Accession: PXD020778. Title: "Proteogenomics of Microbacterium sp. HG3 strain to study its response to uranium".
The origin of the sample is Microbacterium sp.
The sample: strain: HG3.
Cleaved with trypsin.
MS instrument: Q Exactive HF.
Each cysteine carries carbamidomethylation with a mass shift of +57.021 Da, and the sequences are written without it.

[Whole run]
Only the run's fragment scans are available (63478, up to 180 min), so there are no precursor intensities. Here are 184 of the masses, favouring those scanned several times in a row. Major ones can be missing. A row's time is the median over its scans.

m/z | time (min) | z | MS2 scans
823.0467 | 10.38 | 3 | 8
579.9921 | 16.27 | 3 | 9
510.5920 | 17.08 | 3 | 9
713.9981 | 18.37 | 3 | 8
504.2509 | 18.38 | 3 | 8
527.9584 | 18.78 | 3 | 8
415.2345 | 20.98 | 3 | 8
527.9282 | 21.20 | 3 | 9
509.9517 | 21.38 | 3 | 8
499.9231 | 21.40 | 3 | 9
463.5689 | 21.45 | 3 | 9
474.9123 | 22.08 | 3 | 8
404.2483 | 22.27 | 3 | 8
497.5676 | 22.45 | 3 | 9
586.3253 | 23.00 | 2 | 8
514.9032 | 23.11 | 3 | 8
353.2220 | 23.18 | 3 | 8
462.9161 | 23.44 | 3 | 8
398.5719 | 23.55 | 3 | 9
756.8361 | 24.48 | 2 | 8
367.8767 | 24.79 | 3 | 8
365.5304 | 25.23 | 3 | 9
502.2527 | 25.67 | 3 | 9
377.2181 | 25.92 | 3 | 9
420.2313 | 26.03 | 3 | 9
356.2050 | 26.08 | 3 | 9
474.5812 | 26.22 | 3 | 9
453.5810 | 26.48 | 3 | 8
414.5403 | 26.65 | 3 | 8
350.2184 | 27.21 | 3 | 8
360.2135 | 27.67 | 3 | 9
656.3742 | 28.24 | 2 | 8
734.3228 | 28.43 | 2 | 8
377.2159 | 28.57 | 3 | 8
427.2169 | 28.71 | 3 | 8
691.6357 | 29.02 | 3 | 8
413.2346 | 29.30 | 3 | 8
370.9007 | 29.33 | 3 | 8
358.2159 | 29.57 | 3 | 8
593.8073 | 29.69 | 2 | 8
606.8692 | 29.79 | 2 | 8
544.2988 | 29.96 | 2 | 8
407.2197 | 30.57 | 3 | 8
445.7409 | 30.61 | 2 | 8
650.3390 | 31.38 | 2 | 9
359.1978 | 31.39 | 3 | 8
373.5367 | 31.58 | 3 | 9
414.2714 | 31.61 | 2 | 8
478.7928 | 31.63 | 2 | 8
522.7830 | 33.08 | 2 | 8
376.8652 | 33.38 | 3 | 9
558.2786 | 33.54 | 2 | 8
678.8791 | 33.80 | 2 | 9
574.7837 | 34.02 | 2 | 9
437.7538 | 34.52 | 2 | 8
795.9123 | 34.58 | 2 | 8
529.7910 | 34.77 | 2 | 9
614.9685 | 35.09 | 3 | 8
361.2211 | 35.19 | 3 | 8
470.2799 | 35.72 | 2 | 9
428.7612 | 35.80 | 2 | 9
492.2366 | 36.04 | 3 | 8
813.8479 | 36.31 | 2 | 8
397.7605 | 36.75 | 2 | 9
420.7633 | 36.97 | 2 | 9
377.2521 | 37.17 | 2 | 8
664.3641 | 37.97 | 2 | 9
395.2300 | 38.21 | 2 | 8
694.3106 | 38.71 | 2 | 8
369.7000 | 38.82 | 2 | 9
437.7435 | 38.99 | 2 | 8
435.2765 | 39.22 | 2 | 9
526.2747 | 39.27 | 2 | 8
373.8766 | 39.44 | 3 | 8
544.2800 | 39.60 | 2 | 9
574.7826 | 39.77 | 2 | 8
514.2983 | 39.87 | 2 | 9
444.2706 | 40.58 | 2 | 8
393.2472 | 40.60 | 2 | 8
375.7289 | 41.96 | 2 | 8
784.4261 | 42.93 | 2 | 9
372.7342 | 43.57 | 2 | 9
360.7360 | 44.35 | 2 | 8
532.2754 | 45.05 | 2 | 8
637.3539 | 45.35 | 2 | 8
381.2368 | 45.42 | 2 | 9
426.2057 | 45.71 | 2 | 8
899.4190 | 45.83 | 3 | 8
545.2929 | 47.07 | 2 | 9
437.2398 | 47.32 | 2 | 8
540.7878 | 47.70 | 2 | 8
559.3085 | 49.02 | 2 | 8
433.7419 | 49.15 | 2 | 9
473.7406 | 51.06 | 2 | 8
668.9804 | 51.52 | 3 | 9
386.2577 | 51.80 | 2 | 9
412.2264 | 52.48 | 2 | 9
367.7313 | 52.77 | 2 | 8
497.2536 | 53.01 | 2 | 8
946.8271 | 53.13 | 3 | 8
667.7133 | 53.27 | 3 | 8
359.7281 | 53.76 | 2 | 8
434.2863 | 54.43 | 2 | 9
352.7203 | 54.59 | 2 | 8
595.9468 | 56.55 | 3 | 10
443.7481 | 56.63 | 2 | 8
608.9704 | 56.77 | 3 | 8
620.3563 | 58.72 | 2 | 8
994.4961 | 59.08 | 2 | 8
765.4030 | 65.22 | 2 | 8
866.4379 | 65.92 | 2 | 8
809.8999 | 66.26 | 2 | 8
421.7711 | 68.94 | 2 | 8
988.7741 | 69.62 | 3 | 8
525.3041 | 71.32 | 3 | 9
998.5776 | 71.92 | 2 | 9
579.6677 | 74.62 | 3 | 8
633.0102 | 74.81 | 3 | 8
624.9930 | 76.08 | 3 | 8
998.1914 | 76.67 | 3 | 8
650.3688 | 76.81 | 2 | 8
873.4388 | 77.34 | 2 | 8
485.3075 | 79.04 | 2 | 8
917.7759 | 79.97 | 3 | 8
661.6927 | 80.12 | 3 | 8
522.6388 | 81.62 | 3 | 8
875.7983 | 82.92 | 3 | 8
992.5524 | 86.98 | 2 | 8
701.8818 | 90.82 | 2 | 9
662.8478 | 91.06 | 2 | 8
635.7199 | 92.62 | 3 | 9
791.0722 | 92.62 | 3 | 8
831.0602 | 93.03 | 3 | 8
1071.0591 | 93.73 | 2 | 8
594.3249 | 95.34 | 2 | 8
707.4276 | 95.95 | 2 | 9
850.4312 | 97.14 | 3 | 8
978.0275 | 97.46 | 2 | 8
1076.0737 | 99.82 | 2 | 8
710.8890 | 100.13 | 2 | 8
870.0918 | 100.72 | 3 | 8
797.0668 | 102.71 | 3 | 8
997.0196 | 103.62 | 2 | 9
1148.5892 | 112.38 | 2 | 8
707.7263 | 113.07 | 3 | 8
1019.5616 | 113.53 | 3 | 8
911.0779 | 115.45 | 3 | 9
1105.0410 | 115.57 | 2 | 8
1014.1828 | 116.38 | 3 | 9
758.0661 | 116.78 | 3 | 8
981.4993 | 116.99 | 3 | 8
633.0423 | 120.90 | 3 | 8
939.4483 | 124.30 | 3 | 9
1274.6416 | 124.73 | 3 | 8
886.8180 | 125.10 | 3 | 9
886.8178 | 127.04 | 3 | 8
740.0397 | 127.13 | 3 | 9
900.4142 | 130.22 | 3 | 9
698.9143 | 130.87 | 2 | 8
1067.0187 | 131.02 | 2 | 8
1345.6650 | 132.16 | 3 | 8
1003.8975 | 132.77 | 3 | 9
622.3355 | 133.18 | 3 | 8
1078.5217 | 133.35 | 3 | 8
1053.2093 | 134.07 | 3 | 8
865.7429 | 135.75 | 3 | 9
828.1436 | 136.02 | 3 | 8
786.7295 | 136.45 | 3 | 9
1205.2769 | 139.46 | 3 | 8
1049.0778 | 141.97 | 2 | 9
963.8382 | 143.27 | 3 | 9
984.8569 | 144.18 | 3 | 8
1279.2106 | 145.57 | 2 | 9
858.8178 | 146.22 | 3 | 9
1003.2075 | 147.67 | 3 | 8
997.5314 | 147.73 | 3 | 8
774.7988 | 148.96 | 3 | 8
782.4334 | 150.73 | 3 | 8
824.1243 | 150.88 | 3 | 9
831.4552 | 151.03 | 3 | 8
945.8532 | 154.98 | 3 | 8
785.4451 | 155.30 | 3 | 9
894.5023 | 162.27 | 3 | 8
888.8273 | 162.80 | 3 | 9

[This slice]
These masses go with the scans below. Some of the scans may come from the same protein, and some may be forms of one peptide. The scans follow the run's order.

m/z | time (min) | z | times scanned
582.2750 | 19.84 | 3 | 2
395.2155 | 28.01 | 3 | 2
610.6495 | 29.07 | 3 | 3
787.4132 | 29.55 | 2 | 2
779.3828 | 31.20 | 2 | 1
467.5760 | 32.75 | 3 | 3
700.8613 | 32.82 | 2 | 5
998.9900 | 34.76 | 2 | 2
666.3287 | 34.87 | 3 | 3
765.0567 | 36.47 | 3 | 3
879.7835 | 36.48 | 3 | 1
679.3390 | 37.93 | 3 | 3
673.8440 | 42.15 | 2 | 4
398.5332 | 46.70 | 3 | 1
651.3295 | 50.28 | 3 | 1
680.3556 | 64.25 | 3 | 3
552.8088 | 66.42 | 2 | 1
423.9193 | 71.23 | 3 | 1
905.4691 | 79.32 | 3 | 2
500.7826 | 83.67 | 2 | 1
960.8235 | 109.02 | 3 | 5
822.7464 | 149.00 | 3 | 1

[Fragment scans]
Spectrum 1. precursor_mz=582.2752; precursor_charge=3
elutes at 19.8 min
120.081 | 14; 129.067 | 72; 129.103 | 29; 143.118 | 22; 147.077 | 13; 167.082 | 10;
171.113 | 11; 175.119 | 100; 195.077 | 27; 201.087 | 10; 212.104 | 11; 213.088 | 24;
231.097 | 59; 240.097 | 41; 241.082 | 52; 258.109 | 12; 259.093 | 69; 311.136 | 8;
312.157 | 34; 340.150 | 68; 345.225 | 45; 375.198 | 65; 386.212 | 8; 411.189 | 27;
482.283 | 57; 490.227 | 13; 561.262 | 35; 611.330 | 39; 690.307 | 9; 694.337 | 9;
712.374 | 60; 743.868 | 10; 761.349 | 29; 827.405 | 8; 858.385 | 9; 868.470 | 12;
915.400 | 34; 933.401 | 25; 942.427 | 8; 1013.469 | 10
Proposed peptides:
- EEVAAQRAEAEADAER - high
Peak labels: 143.118 is int. VA-28 | 171.113 is int. VA | 175.119 is y1 | 201.087 is int. AE | 231.097 is a2 | 241.082 is b2-18 | 259.093 is b2 | 340.150 is b3-18 | 375.198 is y3 | 411.189 is b4-18 | 490.227 is y4 | 561.262 is y5 | 690.307 is y6 | 694.337 is y13(2+) | 743.868 is y14(2+) | 761.349 is y7
Apparently also in the isolation window: EQAERFDGVTEHAVR (3+), giving 258.109 is b2 | 345.225 is y3 | 482.283 is y4 | 611.330 is y5 | 712.374 is y6 | 868.470 is y8

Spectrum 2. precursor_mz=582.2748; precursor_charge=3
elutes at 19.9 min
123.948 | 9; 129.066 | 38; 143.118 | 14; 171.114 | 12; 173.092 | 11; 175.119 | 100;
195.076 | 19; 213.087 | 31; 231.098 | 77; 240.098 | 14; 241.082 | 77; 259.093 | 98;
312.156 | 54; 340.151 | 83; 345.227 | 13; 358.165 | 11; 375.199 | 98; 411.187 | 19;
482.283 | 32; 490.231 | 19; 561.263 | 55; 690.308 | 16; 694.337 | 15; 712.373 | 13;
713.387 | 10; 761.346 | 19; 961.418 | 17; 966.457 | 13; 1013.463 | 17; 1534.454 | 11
Same precursor as scan 1 and at about the same time. The peaks in common include that scan's b2, y1, y3, y4, y5, y6, y7 and y13(2+).
Proposed peptides:
- EEVAAQRAEAEADAER - high
Peak labels: 143.118 is int. VA-28 | 171.114 is int. VA | 175.119 is y1 | 231.098 is a2 | 241.082 is b2-18 | 259.093 is b2 | 340.151 is b3-18 | 358.165 is b3 | 375.199 is y3 | 411.187 is b4-18 | 490.231 is y4 | 561.263 is y5 | 690.308 is y6 | 694.337 is y13(2+) | 761.346 is y7 | 961.418 is y9 | 966.457 is b9-18

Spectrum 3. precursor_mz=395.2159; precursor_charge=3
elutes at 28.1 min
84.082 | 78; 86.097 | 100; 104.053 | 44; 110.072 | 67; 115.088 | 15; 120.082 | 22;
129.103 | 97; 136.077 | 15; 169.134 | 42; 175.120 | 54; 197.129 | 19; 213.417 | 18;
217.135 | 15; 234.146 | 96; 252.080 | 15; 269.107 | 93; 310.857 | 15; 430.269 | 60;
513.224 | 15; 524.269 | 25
Proposed peptides:
- MHPFVAAPVSK - fairly high
Peak labels: 84.082 is imm. K-17 | 104.053 is imm. M | 110.072 is imm. H | 120.082 is imm. F | 129.103 is y1-18 | 169.134 is int. PV-28 | 197.129 is int. PV | 234.146 is y2 | 269.107 is b2 | 430.269 is y4 | 513.224 is b4

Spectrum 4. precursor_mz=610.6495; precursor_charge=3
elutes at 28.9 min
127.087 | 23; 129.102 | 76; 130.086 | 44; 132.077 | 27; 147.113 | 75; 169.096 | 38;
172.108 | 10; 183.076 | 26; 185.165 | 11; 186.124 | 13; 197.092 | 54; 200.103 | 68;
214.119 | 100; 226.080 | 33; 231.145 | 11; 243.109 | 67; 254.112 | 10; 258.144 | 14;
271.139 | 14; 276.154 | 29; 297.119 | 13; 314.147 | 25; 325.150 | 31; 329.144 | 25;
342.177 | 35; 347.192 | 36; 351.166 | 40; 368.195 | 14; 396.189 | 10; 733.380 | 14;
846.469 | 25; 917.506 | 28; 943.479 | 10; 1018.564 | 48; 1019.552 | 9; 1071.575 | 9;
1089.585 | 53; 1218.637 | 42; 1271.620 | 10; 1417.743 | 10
Proposed peptides:
- VNQAAQEATAIRTEAEK - high
Peak labels: 129.102 is y1-18 | 130.086 is y1-17 | 147.113 is y1 | 172.108 is int. QA-28 | 186.124 is a2 | 197.092 is b2-17 | 200.103 is int. QA | 214.119 is b2 | 243.109 is int. NQ | 258.144 is y2-18 | 271.139 is int. QAA | 276.154 is y2 | 314.147 is int. NQA | 325.150 is b3-17 | 329.144 is int. AQE | 342.177 is b3 | 347.192 is y3 | 396.189 is b4-17 | 733.380 is y6 | 846.469 is y7 | 917.506 is y8 | 1018.564 is y9 | 1071.575 is y10-18 | 1089.585 is y10 | 1218.637 is y11 | 1417.743 is y13

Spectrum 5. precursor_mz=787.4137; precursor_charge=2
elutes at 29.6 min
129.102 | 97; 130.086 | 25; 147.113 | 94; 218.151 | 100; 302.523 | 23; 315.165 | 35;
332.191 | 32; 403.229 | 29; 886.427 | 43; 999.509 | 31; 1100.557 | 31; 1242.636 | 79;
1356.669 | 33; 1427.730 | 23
Proposed peptides:
- AREALESELTAANAK - high
Peak labels: 129.102 is y1-18 | 130.086 is y1-17 | 147.113 is y1 | 218.151 is y2 | 315.165 is y3-17 | 332.191 is y3 | 403.229 is y4 | 886.427 is b8 | 999.509 is b9 | 1100.557 is b10 | 1242.636 is b12 | 1356.669 is b13 | 1427.730 is b14

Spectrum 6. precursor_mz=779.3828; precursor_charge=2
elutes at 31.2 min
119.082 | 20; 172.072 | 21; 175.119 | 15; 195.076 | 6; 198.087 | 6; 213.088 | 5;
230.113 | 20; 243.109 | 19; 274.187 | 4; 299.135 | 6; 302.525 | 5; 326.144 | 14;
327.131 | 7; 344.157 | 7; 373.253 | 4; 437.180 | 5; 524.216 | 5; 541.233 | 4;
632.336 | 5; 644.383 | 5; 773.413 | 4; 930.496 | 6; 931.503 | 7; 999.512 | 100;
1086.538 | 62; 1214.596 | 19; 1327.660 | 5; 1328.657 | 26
Proposed peptides:
- GNATQSPEEAAEVVR - high
Peak labels: 172.072 is b2 | 175.119 is y1 | 230.113 is int. TQ | 243.109 is b3 | 274.187 is y2 | 326.144 is b4-18 | 327.131 is b4-17 | 344.157 is b4 | 373.253 is y3 | 541.233 is b6-18 | 773.413 is y7 | 999.512 is y9 | 1086.538 is y10 | 1214.596 is y11

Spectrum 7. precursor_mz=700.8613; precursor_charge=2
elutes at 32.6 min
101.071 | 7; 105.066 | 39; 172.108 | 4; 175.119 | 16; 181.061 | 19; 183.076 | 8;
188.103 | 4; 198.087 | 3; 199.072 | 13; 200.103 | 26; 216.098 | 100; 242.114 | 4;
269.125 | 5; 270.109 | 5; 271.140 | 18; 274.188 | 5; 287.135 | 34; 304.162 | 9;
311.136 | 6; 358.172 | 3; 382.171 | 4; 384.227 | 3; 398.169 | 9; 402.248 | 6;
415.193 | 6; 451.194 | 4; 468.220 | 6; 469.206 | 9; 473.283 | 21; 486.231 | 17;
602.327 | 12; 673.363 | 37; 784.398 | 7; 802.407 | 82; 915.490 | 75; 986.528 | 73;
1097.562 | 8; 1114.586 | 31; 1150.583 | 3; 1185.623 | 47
Proposed peptides:
- SQAQAIEAEAQVR - high
Peak labels: 101.071 is imm. Q | 172.108 is int. QA-28 | 175.119 is y1 | 188.103 is a2 | 198.087 is b2-18 | 199.072 is b2-17 | 200.103 is int. QA | 216.098 is b2 | 269.125 is b3-18 | 270.109 is b3-17 | 271.140 is int. AQA | 274.188 is y2 | 287.135 is b3 | 384.227 is int. AQAI | 398.169 is b4-17 | 402.248 is y3 | 415.193 is b4 | 468.220 is b5-18 | 469.206 is b5-17 | 473.283 is y4 | 486.231 is b5 | 602.327 is y5 | 673.363 is y6 | 784.398 is y7-18 | 802.407 is y7 | 915.490 is y8 | 986.528 is y9 | 1097.562 is y10-17 | 1114.586 is y10 | 1185.623 is y11

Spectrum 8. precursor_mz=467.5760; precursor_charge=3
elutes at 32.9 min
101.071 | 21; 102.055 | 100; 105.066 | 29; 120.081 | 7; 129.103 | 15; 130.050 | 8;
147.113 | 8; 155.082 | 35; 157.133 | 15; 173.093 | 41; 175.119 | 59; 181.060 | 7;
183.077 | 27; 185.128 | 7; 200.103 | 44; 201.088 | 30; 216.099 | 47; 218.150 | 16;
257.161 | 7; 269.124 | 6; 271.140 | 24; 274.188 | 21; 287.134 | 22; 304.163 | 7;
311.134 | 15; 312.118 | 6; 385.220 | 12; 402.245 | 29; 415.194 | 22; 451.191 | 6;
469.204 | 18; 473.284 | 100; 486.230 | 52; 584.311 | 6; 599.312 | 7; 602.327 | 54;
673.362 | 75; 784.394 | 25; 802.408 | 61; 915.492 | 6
Same neutral mass as scan 7, in a different charge state and at about the same time. Shared peaks include that scan's y1, y2, y3, y4, y5, y6, y7 and y8.
Proposed peptides:
- SQAQAIEAEAQVR - high
Peak labels: 101.071 is imm. Q | 102.055 is imm. E | 157.133 is int. AI-28 | 173.093 is int. EA-28 | 175.119 is y1 | 183.077 is int. EA-18 | 185.128 is int. AI | 200.103 is int. QA | 201.088 is int. EA | 216.099 is b2 | 257.161 is y2-17 | 269.124 is b3-18 | 271.140 is int. AQA | 274.188 is y2 | 287.134 is b3 | 385.220 is y3-17 | 402.245 is y3 | 415.194 is b4 | 469.204 is b5-17 | 473.284 is y4 | 486.230 is b5 | 584.311 is y5-18 | 599.312 is b6 | 602.327 is y5 | 673.362 is y6 | 784.394 is y7-18 | 802.408 is y7 | 915.492 is y8

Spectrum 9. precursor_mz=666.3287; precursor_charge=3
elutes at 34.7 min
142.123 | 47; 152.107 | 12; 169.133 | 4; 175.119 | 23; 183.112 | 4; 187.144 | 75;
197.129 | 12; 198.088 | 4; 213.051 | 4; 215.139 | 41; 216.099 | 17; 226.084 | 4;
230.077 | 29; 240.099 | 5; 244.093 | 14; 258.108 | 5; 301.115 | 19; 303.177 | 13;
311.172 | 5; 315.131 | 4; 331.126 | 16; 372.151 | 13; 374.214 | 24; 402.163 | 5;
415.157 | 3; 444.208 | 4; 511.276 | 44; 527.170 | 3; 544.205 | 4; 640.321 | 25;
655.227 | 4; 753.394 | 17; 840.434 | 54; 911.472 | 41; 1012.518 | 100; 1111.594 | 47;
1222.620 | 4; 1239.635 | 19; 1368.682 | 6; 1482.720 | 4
Proposed peptides:
- ITNDANEQVTASLEHAQR - high
Peak labels: 175.119 is y1 | 187.144 is a2 | 197.129 is b2-18 | 198.088 is int. TN-18 | 215.139 is b2 | 216.099 is int. TN | 226.084 is int. NE-18 | 230.077 is int. ND | 240.099 is int. EQ-18 | 244.093 is int. NE | 258.108 is int. EQ | 301.115 is int. NDA | 303.177 is y2 | 311.172 is b3-18 | 315.131 is int. ANE | 331.126 is int. TND | 372.151 is int. NEQ | 374.214 is y3 | 402.163 is int. TNDA | 415.157 is int. NDAN | 444.208 is b4 | 511.276 is y4 | 640.321 is y5 | 753.394 is y6 | 840.434 is y7 | 911.472 is y8 | 1012.518 is y9 | 1111.594 is y10 | 1222.620 is y11-17 | 1239.635 is y11 | 1368.682 is y12 | 1482.720 is y13

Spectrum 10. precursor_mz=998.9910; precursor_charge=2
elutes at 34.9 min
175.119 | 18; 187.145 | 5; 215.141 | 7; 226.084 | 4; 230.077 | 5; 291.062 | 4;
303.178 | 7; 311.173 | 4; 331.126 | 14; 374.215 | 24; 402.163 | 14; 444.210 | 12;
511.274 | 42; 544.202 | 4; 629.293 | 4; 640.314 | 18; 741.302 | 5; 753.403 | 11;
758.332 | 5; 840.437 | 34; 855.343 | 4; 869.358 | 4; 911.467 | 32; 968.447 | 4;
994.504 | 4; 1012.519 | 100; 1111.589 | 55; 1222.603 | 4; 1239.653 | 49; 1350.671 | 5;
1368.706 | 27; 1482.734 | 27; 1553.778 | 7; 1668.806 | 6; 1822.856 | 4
Same neutral mass as scan 9, in a different charge state and at about the same time. The peaks in common include that scan's y6, y7, y8, y9, y10, y11, y12 and y13.
Proposed peptides:
- ITNDANEQVTASLEHAQR - high
Peak labels: 175.119 is y1 | 187.145 is a2 | 215.141 is b2 | 230.077 is int. ND | 303.178 is y2 | 311.173 is b3-18 | 331.126 is int. TND | 374.215 is y3 | 402.163 is int. TNDA | 444.210 is b4 | 511.274 is y4 | 629.293 is b6 | 640.314 is y5 | 741.302 is b7-17 | 753.403 is y6 | 758.332 is b7 | 840.437 is y7 | 869.358 is b8-17 | 911.467 is y8 | 968.447 is b9-17 | 994.504 is y9-18 | 1012.519 is y9 | 1111.589 is y10 | 1222.603 is y11-17 | 1239.653 is y11 | 1350.671 is y12-18 | 1368.706 is y12 | 1482.734 is y13 | 1553.778 is y14 | 1668.806 is y15 | 1822.856 is b17

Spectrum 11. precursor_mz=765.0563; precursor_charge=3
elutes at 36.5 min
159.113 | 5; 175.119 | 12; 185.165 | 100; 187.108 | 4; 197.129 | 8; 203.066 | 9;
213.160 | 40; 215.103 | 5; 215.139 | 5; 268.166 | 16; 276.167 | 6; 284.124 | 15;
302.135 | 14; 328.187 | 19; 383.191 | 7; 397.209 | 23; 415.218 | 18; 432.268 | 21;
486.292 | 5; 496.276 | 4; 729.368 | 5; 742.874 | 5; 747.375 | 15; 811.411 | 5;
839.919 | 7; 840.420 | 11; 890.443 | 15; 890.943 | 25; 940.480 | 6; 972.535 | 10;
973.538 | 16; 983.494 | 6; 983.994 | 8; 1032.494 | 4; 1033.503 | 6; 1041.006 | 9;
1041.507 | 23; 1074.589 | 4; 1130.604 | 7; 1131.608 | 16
Proposed peptides:
- IVDSVTGHTTAVLHDAEDRTR - high
Peak labels: 159.113 is int. SV-28 | 175.119 is y1 | 185.165 is a2 | 187.108 is int. SV | 203.066 is int. DS | 213.160 is b2 | 215.103 is int. VD | 276.167 is y2 | 284.124 is int. VDS-18 | 302.135 is int. VDS | 328.187 is b3 | 397.209 is b4-18 | 415.218 is b4 | 432.268 is y3 | 496.276 is b5-18 | 729.368 is y6-18 | 742.874 is y13(2+) | 747.375 is y6 | 811.411 is y14(2+) | 839.919 is y15(2+) | 840.420 is y15(2+) M+1 | 890.443 is y16(2+) | 890.943 is y16(2+) M+1 | 983.494 is y18(2+) | 983.994 is y18(2+) M+1 | 1032.494 is y19-17(2+) | 1041.006 is y19(2+)

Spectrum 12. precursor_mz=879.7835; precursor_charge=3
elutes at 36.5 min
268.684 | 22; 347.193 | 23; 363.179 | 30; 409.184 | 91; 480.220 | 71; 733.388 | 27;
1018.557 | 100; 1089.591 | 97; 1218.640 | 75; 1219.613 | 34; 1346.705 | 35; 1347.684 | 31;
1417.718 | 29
Compared with scan 4, this peptide measures about 807.40 Da heavier. Recurring here: scan 4's y3, y6, y9, y10, y11 and y13.
Proposed peptides:
- EAAHAAEKVNQAAQEATAIRTEAEK - fairly high
Peak labels: 347.193 is y3 | 409.184 is b4 | 480.220 is b5 | 733.388 is y6 | 1018.557 is y9 | 1089.591 is y10 | 1218.640 is y11 | 1346.705 is y12 | 1417.718 is y13

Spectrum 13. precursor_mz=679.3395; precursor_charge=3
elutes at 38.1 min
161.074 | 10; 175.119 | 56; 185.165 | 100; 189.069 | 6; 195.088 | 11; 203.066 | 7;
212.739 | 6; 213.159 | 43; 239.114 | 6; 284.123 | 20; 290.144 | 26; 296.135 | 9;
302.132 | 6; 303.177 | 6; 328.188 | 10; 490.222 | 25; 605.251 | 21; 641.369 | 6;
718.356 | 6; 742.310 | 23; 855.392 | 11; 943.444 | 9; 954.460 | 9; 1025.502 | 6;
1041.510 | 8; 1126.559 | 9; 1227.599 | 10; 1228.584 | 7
Compared with scan 11, this peptide measures about 257.15 Da lighter. The peaks in common include scan 11's b2, b3 and y1. Moved by the same mass: scan 11's y6 to 490.222 (y4 here).
Proposed peptides:
- IVDSVTGHTTAVLHDAEDR - high
Peak labels: 175.119 is y1 | 185.165 is a2 | 195.088 is int. GH | 203.066 is int. DS | 213.159 is b2 | 239.114 is int. HT | 284.123 is int. VDS-18 | 290.144 is y2 | 296.135 is int. TGH | 302.132 is int. VDS | 328.188 is b3 | 490.222 is y4 | 605.251 is y5 | 742.310 is y6 | 855.392 is y7 | 954.460 is y8 | 1025.502 is y9 | 1126.559 is y10 | 1227.599 is y11

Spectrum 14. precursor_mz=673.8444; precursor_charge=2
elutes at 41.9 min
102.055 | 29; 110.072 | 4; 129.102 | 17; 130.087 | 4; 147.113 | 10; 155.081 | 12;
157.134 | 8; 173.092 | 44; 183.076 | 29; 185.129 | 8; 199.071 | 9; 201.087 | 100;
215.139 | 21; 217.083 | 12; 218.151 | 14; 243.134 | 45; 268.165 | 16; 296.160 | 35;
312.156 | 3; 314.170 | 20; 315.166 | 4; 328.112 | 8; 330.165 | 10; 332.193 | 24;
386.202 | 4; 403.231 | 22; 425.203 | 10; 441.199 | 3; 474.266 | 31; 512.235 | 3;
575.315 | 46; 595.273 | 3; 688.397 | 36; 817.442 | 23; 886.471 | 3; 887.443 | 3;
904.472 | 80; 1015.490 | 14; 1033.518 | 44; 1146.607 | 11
Compared with scan 5, the neutral mass is about 227.14 Da lighter. Shared peaks include scan 5's y1, y2, y3 and y4. Shifted by that mass: scan 5's b12 to 1015.490 (b10 here).
Proposed peptides:
- EALESELTAANAK - high
Peak labels: 102.055 is a1 | 129.102 is y1-18 | 130.087 is y1-17 | 147.113 is y1 | 157.134 is int. AL-28 | 173.092 is a2 | 183.076 is b2-18 | 185.129 is int. AL | 199.071 is int. ES-18 | 201.087 is b2 | 215.139 is int. LT | 217.083 is int. ES | 218.151 is y2 | 243.134 is int. LE | 296.160 is b3-18 | 312.156 is int. LES-18 | 314.170 is b3 | 315.166 is y3-17 | 330.165 is int. LES | 332.193 is y3 | 386.202 is y4-17 | 403.231 is y4 | 425.203 is b4-18 | 474.266 is y5 | 512.235 is b5-18 | 575.315 is y6 | 688.397 is y7 | 817.442 is y8 | 886.471 is y9-18 | 887.443 is y9-17 | 904.472 is y9 | 1015.490 is b10 | 1033.518 is y10 | 1146.607 is y11

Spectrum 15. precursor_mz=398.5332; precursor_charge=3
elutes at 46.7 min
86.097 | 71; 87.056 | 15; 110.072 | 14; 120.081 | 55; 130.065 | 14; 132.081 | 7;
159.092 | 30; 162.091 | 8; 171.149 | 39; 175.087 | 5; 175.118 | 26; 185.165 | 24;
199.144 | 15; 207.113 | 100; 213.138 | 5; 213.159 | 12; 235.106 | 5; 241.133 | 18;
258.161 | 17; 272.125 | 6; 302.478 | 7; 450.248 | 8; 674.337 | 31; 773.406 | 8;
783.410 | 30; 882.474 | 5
Proposed peptides:
- SFWVSHFQR - high
Peak labels: 110.072 is imm. H | 120.081 is imm. F | 159.092 is imm. W | 175.118 is y1 | 207.113 is a2 | 235.106 is b2 | 450.248 is y3 | 674.337 is y5 | 773.406 is y6

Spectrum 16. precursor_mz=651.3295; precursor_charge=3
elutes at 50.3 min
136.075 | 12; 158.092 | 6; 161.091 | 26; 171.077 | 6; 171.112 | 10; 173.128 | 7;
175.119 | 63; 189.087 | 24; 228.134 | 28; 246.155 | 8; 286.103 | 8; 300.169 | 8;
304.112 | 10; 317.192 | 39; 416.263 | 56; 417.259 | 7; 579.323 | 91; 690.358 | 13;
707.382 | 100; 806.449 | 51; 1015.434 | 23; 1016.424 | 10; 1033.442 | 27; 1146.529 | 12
Proposed peptides:
- TSDVQKGDDSIVQYVAAR - high
Peak labels: 136.075 is imm. Y | 158.092 is y1-17 | 161.091 is a2 | 171.077 is b2-18 | 171.112 is int. VA | 175.119 is y1 | 189.087 is b2 | 228.134 is int. VQ | 246.155 is y2 | 286.103 is b3-18 | 300.169 is y3-17 | 304.112 is b3 | 317.192 is y3 | 416.263 is y4 | 579.323 is y5 | 690.358 is y6-17 | 707.382 is y6 | 806.449 is y7 | 1015.434 is b10-18 | 1016.424 is b10-17 | 1033.442 is b10 | 1146.529 is b11

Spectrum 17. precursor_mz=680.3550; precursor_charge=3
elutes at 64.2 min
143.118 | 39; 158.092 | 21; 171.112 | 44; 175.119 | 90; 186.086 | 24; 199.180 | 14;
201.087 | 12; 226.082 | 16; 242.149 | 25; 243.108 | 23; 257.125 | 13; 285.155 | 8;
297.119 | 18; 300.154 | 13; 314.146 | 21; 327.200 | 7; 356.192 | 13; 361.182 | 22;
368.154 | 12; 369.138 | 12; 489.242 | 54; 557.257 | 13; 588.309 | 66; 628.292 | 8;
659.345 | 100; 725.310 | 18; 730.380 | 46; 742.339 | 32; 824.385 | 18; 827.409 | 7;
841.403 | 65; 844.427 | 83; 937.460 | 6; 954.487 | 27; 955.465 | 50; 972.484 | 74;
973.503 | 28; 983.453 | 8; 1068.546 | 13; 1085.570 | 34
Proposed peptides:
- VAEEQANVLIQNAAVQADR - high
Peak labels: 143.118 is a2 | 158.092 is y1-17 | 171.112 is b2 | 175.119 is y1 | 186.086 is int. AN | 201.087 is int. AE | 242.149 is int. IQ | 243.108 is int. QN | 257.125 is int. NAA | 285.155 is int. ANV | 300.154 is b3 | 314.146 is int. QAN | 327.200 is int. NVL | 356.192 is int. IQN | 361.182 is y3 | 489.242 is y4 | 557.257 is b5 | 588.309 is y5 | 628.292 is b6 | 659.345 is y6 | 725.310 is b7-17 | 730.380 is y7 | 742.339 is b7 | 824.385 is b8-17 | 841.403 is b8 | 844.427 is y8 | 937.460 is b9-17 | 954.487 is b9 | 955.465 is y9-17 | 972.484 is y9 | 1068.546 is y10-17 | 1085.570 is y10

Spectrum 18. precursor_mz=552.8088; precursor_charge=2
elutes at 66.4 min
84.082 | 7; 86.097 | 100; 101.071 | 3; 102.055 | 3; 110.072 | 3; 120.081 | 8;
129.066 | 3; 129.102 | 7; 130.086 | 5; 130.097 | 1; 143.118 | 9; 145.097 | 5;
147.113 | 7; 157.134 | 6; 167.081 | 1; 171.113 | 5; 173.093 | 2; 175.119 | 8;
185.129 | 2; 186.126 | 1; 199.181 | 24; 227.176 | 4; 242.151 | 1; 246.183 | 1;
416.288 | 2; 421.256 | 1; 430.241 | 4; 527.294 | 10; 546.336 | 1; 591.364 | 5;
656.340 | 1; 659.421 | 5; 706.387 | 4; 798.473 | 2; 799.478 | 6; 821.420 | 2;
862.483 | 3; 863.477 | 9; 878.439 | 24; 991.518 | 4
Proposed peptides:
- LLGDDAVFVR - high
Peak labels: 86.097 is imm. L/I | 120.081 is imm. F | 143.118 is int. LG-28 | 171.113 is int. LG | 175.119 is y1 | 199.181 is a2 | 227.176 is b2 | 421.256 is y3 | 591.364 is y5 | 706.387 is y6 | 821.420 is y7 | 878.439 is y8 | 991.518 is y9

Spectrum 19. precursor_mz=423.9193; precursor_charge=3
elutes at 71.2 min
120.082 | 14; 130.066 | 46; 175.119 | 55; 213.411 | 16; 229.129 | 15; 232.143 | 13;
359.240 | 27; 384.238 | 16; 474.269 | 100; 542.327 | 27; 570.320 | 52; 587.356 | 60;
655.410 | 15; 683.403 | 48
Proposed peptides:
- LRNWLIDIAR - high
Peak labels: 175.119 is y1 | 229.129 is y2-17 | 359.240 is y3 | 384.238 is b3 | 474.269 is y4 | 542.327 is a4 | 570.320 is b4 | 587.356 is y5 | 655.410 is a5 | 683.403 is b5

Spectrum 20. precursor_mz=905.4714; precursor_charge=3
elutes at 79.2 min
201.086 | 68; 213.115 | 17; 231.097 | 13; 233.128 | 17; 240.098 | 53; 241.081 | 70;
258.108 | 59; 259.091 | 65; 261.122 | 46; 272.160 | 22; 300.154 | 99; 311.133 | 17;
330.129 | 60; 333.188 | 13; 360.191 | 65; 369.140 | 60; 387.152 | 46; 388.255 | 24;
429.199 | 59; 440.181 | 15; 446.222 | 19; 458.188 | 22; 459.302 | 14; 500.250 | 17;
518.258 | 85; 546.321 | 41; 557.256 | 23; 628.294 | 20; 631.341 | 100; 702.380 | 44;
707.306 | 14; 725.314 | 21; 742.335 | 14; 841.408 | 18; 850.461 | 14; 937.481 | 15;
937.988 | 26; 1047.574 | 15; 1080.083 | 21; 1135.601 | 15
Against scan 17, the neutral mass is about 675.35 Da heavier. Shared peaks include scan 17's b3, b5, b6, b7 and b8. Moved by the same mass: that scan's y1 to 850.461 (y7 here).
Proposed peptides:
- VAEEQANVLIQNAAVQADRLM(ox)TSAR - fairly high
Peak labels: 272.160 is a3 | 300.154 is b3 | 330.129 is int. AEE | 333.188 is y3 | 369.140 is int. EEQ-18 | 387.152 is int. EEQ | 429.199 is b4 | 458.188 is int. AEEQ | 557.256 is b5 | 628.294 is b6 | 725.314 is b7-17 | 742.335 is b7 | 841.408 is b8 | 850.461 is y7 | 937.481 is y17(2+) | 937.988 is y17(2+) M+1

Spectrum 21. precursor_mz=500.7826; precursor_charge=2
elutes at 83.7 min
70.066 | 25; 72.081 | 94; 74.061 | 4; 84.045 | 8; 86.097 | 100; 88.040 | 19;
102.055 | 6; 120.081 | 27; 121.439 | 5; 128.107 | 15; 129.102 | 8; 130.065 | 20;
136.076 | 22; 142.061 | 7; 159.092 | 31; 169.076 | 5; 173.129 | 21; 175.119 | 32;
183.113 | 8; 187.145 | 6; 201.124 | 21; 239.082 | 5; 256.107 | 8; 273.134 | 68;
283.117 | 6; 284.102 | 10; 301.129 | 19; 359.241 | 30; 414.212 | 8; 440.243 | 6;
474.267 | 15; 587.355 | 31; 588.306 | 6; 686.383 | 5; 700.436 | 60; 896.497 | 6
Compared with scan 19, the neutral mass is about 269.19 Da lighter. Shared peaks include that scan's y1, y3, y4 and y5. Shifted by that mass: that scan's b4 to 301.129 (b2 here), b5 to 414.212 (b3 here).
Proposed peptides:
- NWLIDIAR - high
Peak labels: 86.097 is imm. L/I | 88.040 is imm. D | 159.092 is imm. W | 175.119 is y1 | 273.134 is a2 | 283.117 is b2-18 | 284.102 is b2-17 | 301.129 is b2 | 359.241 is y3 | 414.212 is b3 | 474.267 is y4 | 587.355 is y5 | 700.436 is y6

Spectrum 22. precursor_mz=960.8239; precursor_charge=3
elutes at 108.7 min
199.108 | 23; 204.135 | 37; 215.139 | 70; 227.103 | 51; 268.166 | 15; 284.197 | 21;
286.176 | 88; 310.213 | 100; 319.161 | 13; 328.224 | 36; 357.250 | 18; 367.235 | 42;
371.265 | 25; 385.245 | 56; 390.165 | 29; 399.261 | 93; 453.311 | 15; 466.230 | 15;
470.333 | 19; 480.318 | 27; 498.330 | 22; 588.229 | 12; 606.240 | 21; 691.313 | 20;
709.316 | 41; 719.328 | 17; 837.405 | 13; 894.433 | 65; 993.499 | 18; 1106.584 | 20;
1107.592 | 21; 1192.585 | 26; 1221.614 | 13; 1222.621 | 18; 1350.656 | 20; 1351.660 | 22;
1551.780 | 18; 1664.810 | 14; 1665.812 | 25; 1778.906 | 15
Proposed peptides:
- LTLAVPEYSELNSIEDLVGKGGEFDGK - high
Peak labels: 199.108 is int. PE-28 | 204.135 is y2 | 215.139 is b2 | 227.103 is int. PE | 268.166 is int. AVP | 284.197 is int. LAV | 286.176 is int. TLA | 310.213 is b3-18 | 319.161 is y3 | 328.224 is b3 | 371.265 is a4 | 385.245 is int. TLAV | 390.165 is int. PEY | 399.261 is b4 | 466.230 is y4 | 470.333 is a5 | 480.318 is b5-18 | 498.330 is b5 | 606.240 is int. PEYSE | 709.316 is y7 | 719.328 is int. PEYSEL | 837.405 is y8 | 894.433 is y9 | 993.499 is y10 | 1106.584 is y11 | 1107.592 is y11 M+1 | 1221.614 is y12 | 1222.621 is y12 M+1 | 1350.656 is y13 | 1351.660 is y13 M+1 | 1664.810 is y16 | 1665.812 is y16 M+1

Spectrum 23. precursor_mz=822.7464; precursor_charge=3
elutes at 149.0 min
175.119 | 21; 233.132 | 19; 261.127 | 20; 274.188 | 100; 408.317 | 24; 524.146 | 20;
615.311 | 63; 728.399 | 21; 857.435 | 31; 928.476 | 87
Proposed peptides:
- M(ox)LAEGAVFSAFLDAVAELPEDVR - fairly high
Peak labels: 175.119 is y1 | 233.132 is a2 | 261.127 is b2 | 274.188 is y2 | 615.311 is y5 | 728.399 is y6 | 857.435 is y7 | 928.476 is y8

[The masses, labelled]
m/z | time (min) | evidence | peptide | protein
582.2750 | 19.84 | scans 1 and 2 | EEVAAQRAEAEADAER | Cell division initiation protein (A0ACD4B890)
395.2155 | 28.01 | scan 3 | MHPFVAAPVSK | TM0106 family RecB-like putative nuclease (A0ACD4B821)
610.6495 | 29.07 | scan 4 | VNQAAQEATAIRTEAEK | Cell division initiation protein (A0ACD4B890)
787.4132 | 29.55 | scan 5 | AREALESELTAANAK | Cell division initiation protein (A0ACD4B890)
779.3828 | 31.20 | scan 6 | GNATQSPEEAAEVVR | TM0106 family RecB-like putative nuclease (A0ACD4B821)
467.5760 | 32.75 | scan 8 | SQAQAIEAEAQVR | Cell division initiation protein (A0ACD4B890)
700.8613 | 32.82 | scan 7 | SQAQAIEAEAQVR | Cell division initiation protein (A0ACD4B890)
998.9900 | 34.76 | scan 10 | ITNDANEQVTASLEHAQR | Cell division initiation protein (A0ACD4B890)
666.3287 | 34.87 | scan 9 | ITNDANEQVTASLEHAQR | Cell division initiation protein (A0ACD4B890)
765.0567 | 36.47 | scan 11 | IVDSVTGHTTAVLHDAEDRTR | Cell division initiation protein (A0ACD4B890)
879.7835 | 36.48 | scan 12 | EAAHAAEKVNQAAQEATAIRTEAEK | Cell division initiation protein (A0ACD4B890)
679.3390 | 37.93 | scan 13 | IVDSVTGHTTAVLHDAEDR | Cell division initiation protein (A0ACD4B890)
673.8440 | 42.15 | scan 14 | EALESELTAANAK | Cell division initiation protein (A0ACD4B890)
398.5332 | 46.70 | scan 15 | SFWVSHFQR | TM0106 family RecB-like putative nuclease (A0ACD4B821)
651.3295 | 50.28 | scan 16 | TSDVQKGDDSIVQYVAAR | TM0106 family RecB-like putative nuclease (A0ACD4B821)
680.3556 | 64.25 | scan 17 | VAEEQANVLIQNAAVQADR | Cell division initiation protein (A0ACD4B890)
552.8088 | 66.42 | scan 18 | LLGDDAVFVR | -
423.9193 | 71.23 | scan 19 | LRNWLIDIAR | TM0106 family RecB-like putative nuclease (A0ACD4B821)
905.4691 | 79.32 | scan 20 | VAEEQANVLIQNAAVQADRLM(ox)TSAR | Cell division initiation protein (A0ACD4B890)
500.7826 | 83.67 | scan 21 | NWLIDIAR | TM0106 family RecB-like putative nuclease (A0ACD4B821)
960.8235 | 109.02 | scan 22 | LTLAVPEYSELNSIEDLVGKGGEFDGK | -
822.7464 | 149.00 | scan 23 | M(ox)LAEGAVFSAFLDAVAELPEDVR | -

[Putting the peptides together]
- Scans 1, 2, 4, 5, 7, 8, 9, 10, 11, 12, 13, 14, 17 and 20: 11 peptides of Cell division initiation protein (NMQ05_02775, A0ACD4B890, Microbacterium maritypicum). These scans cover residues 85-99, 137-177, 207-231, 294-311, 325-337 and 352-372 of its 467 residues.
- Scans 3, 6, 15, 16, 19 and 21: 6 peptides of TM0106 family RecB-like putative nuclease (NMQ05_03585, A0ACD4B821, Microbacterium maritypicum). These scans cover residues 464-481, 513-522, 581-589, 961-971 and 1005-1019 of its 1156 residues.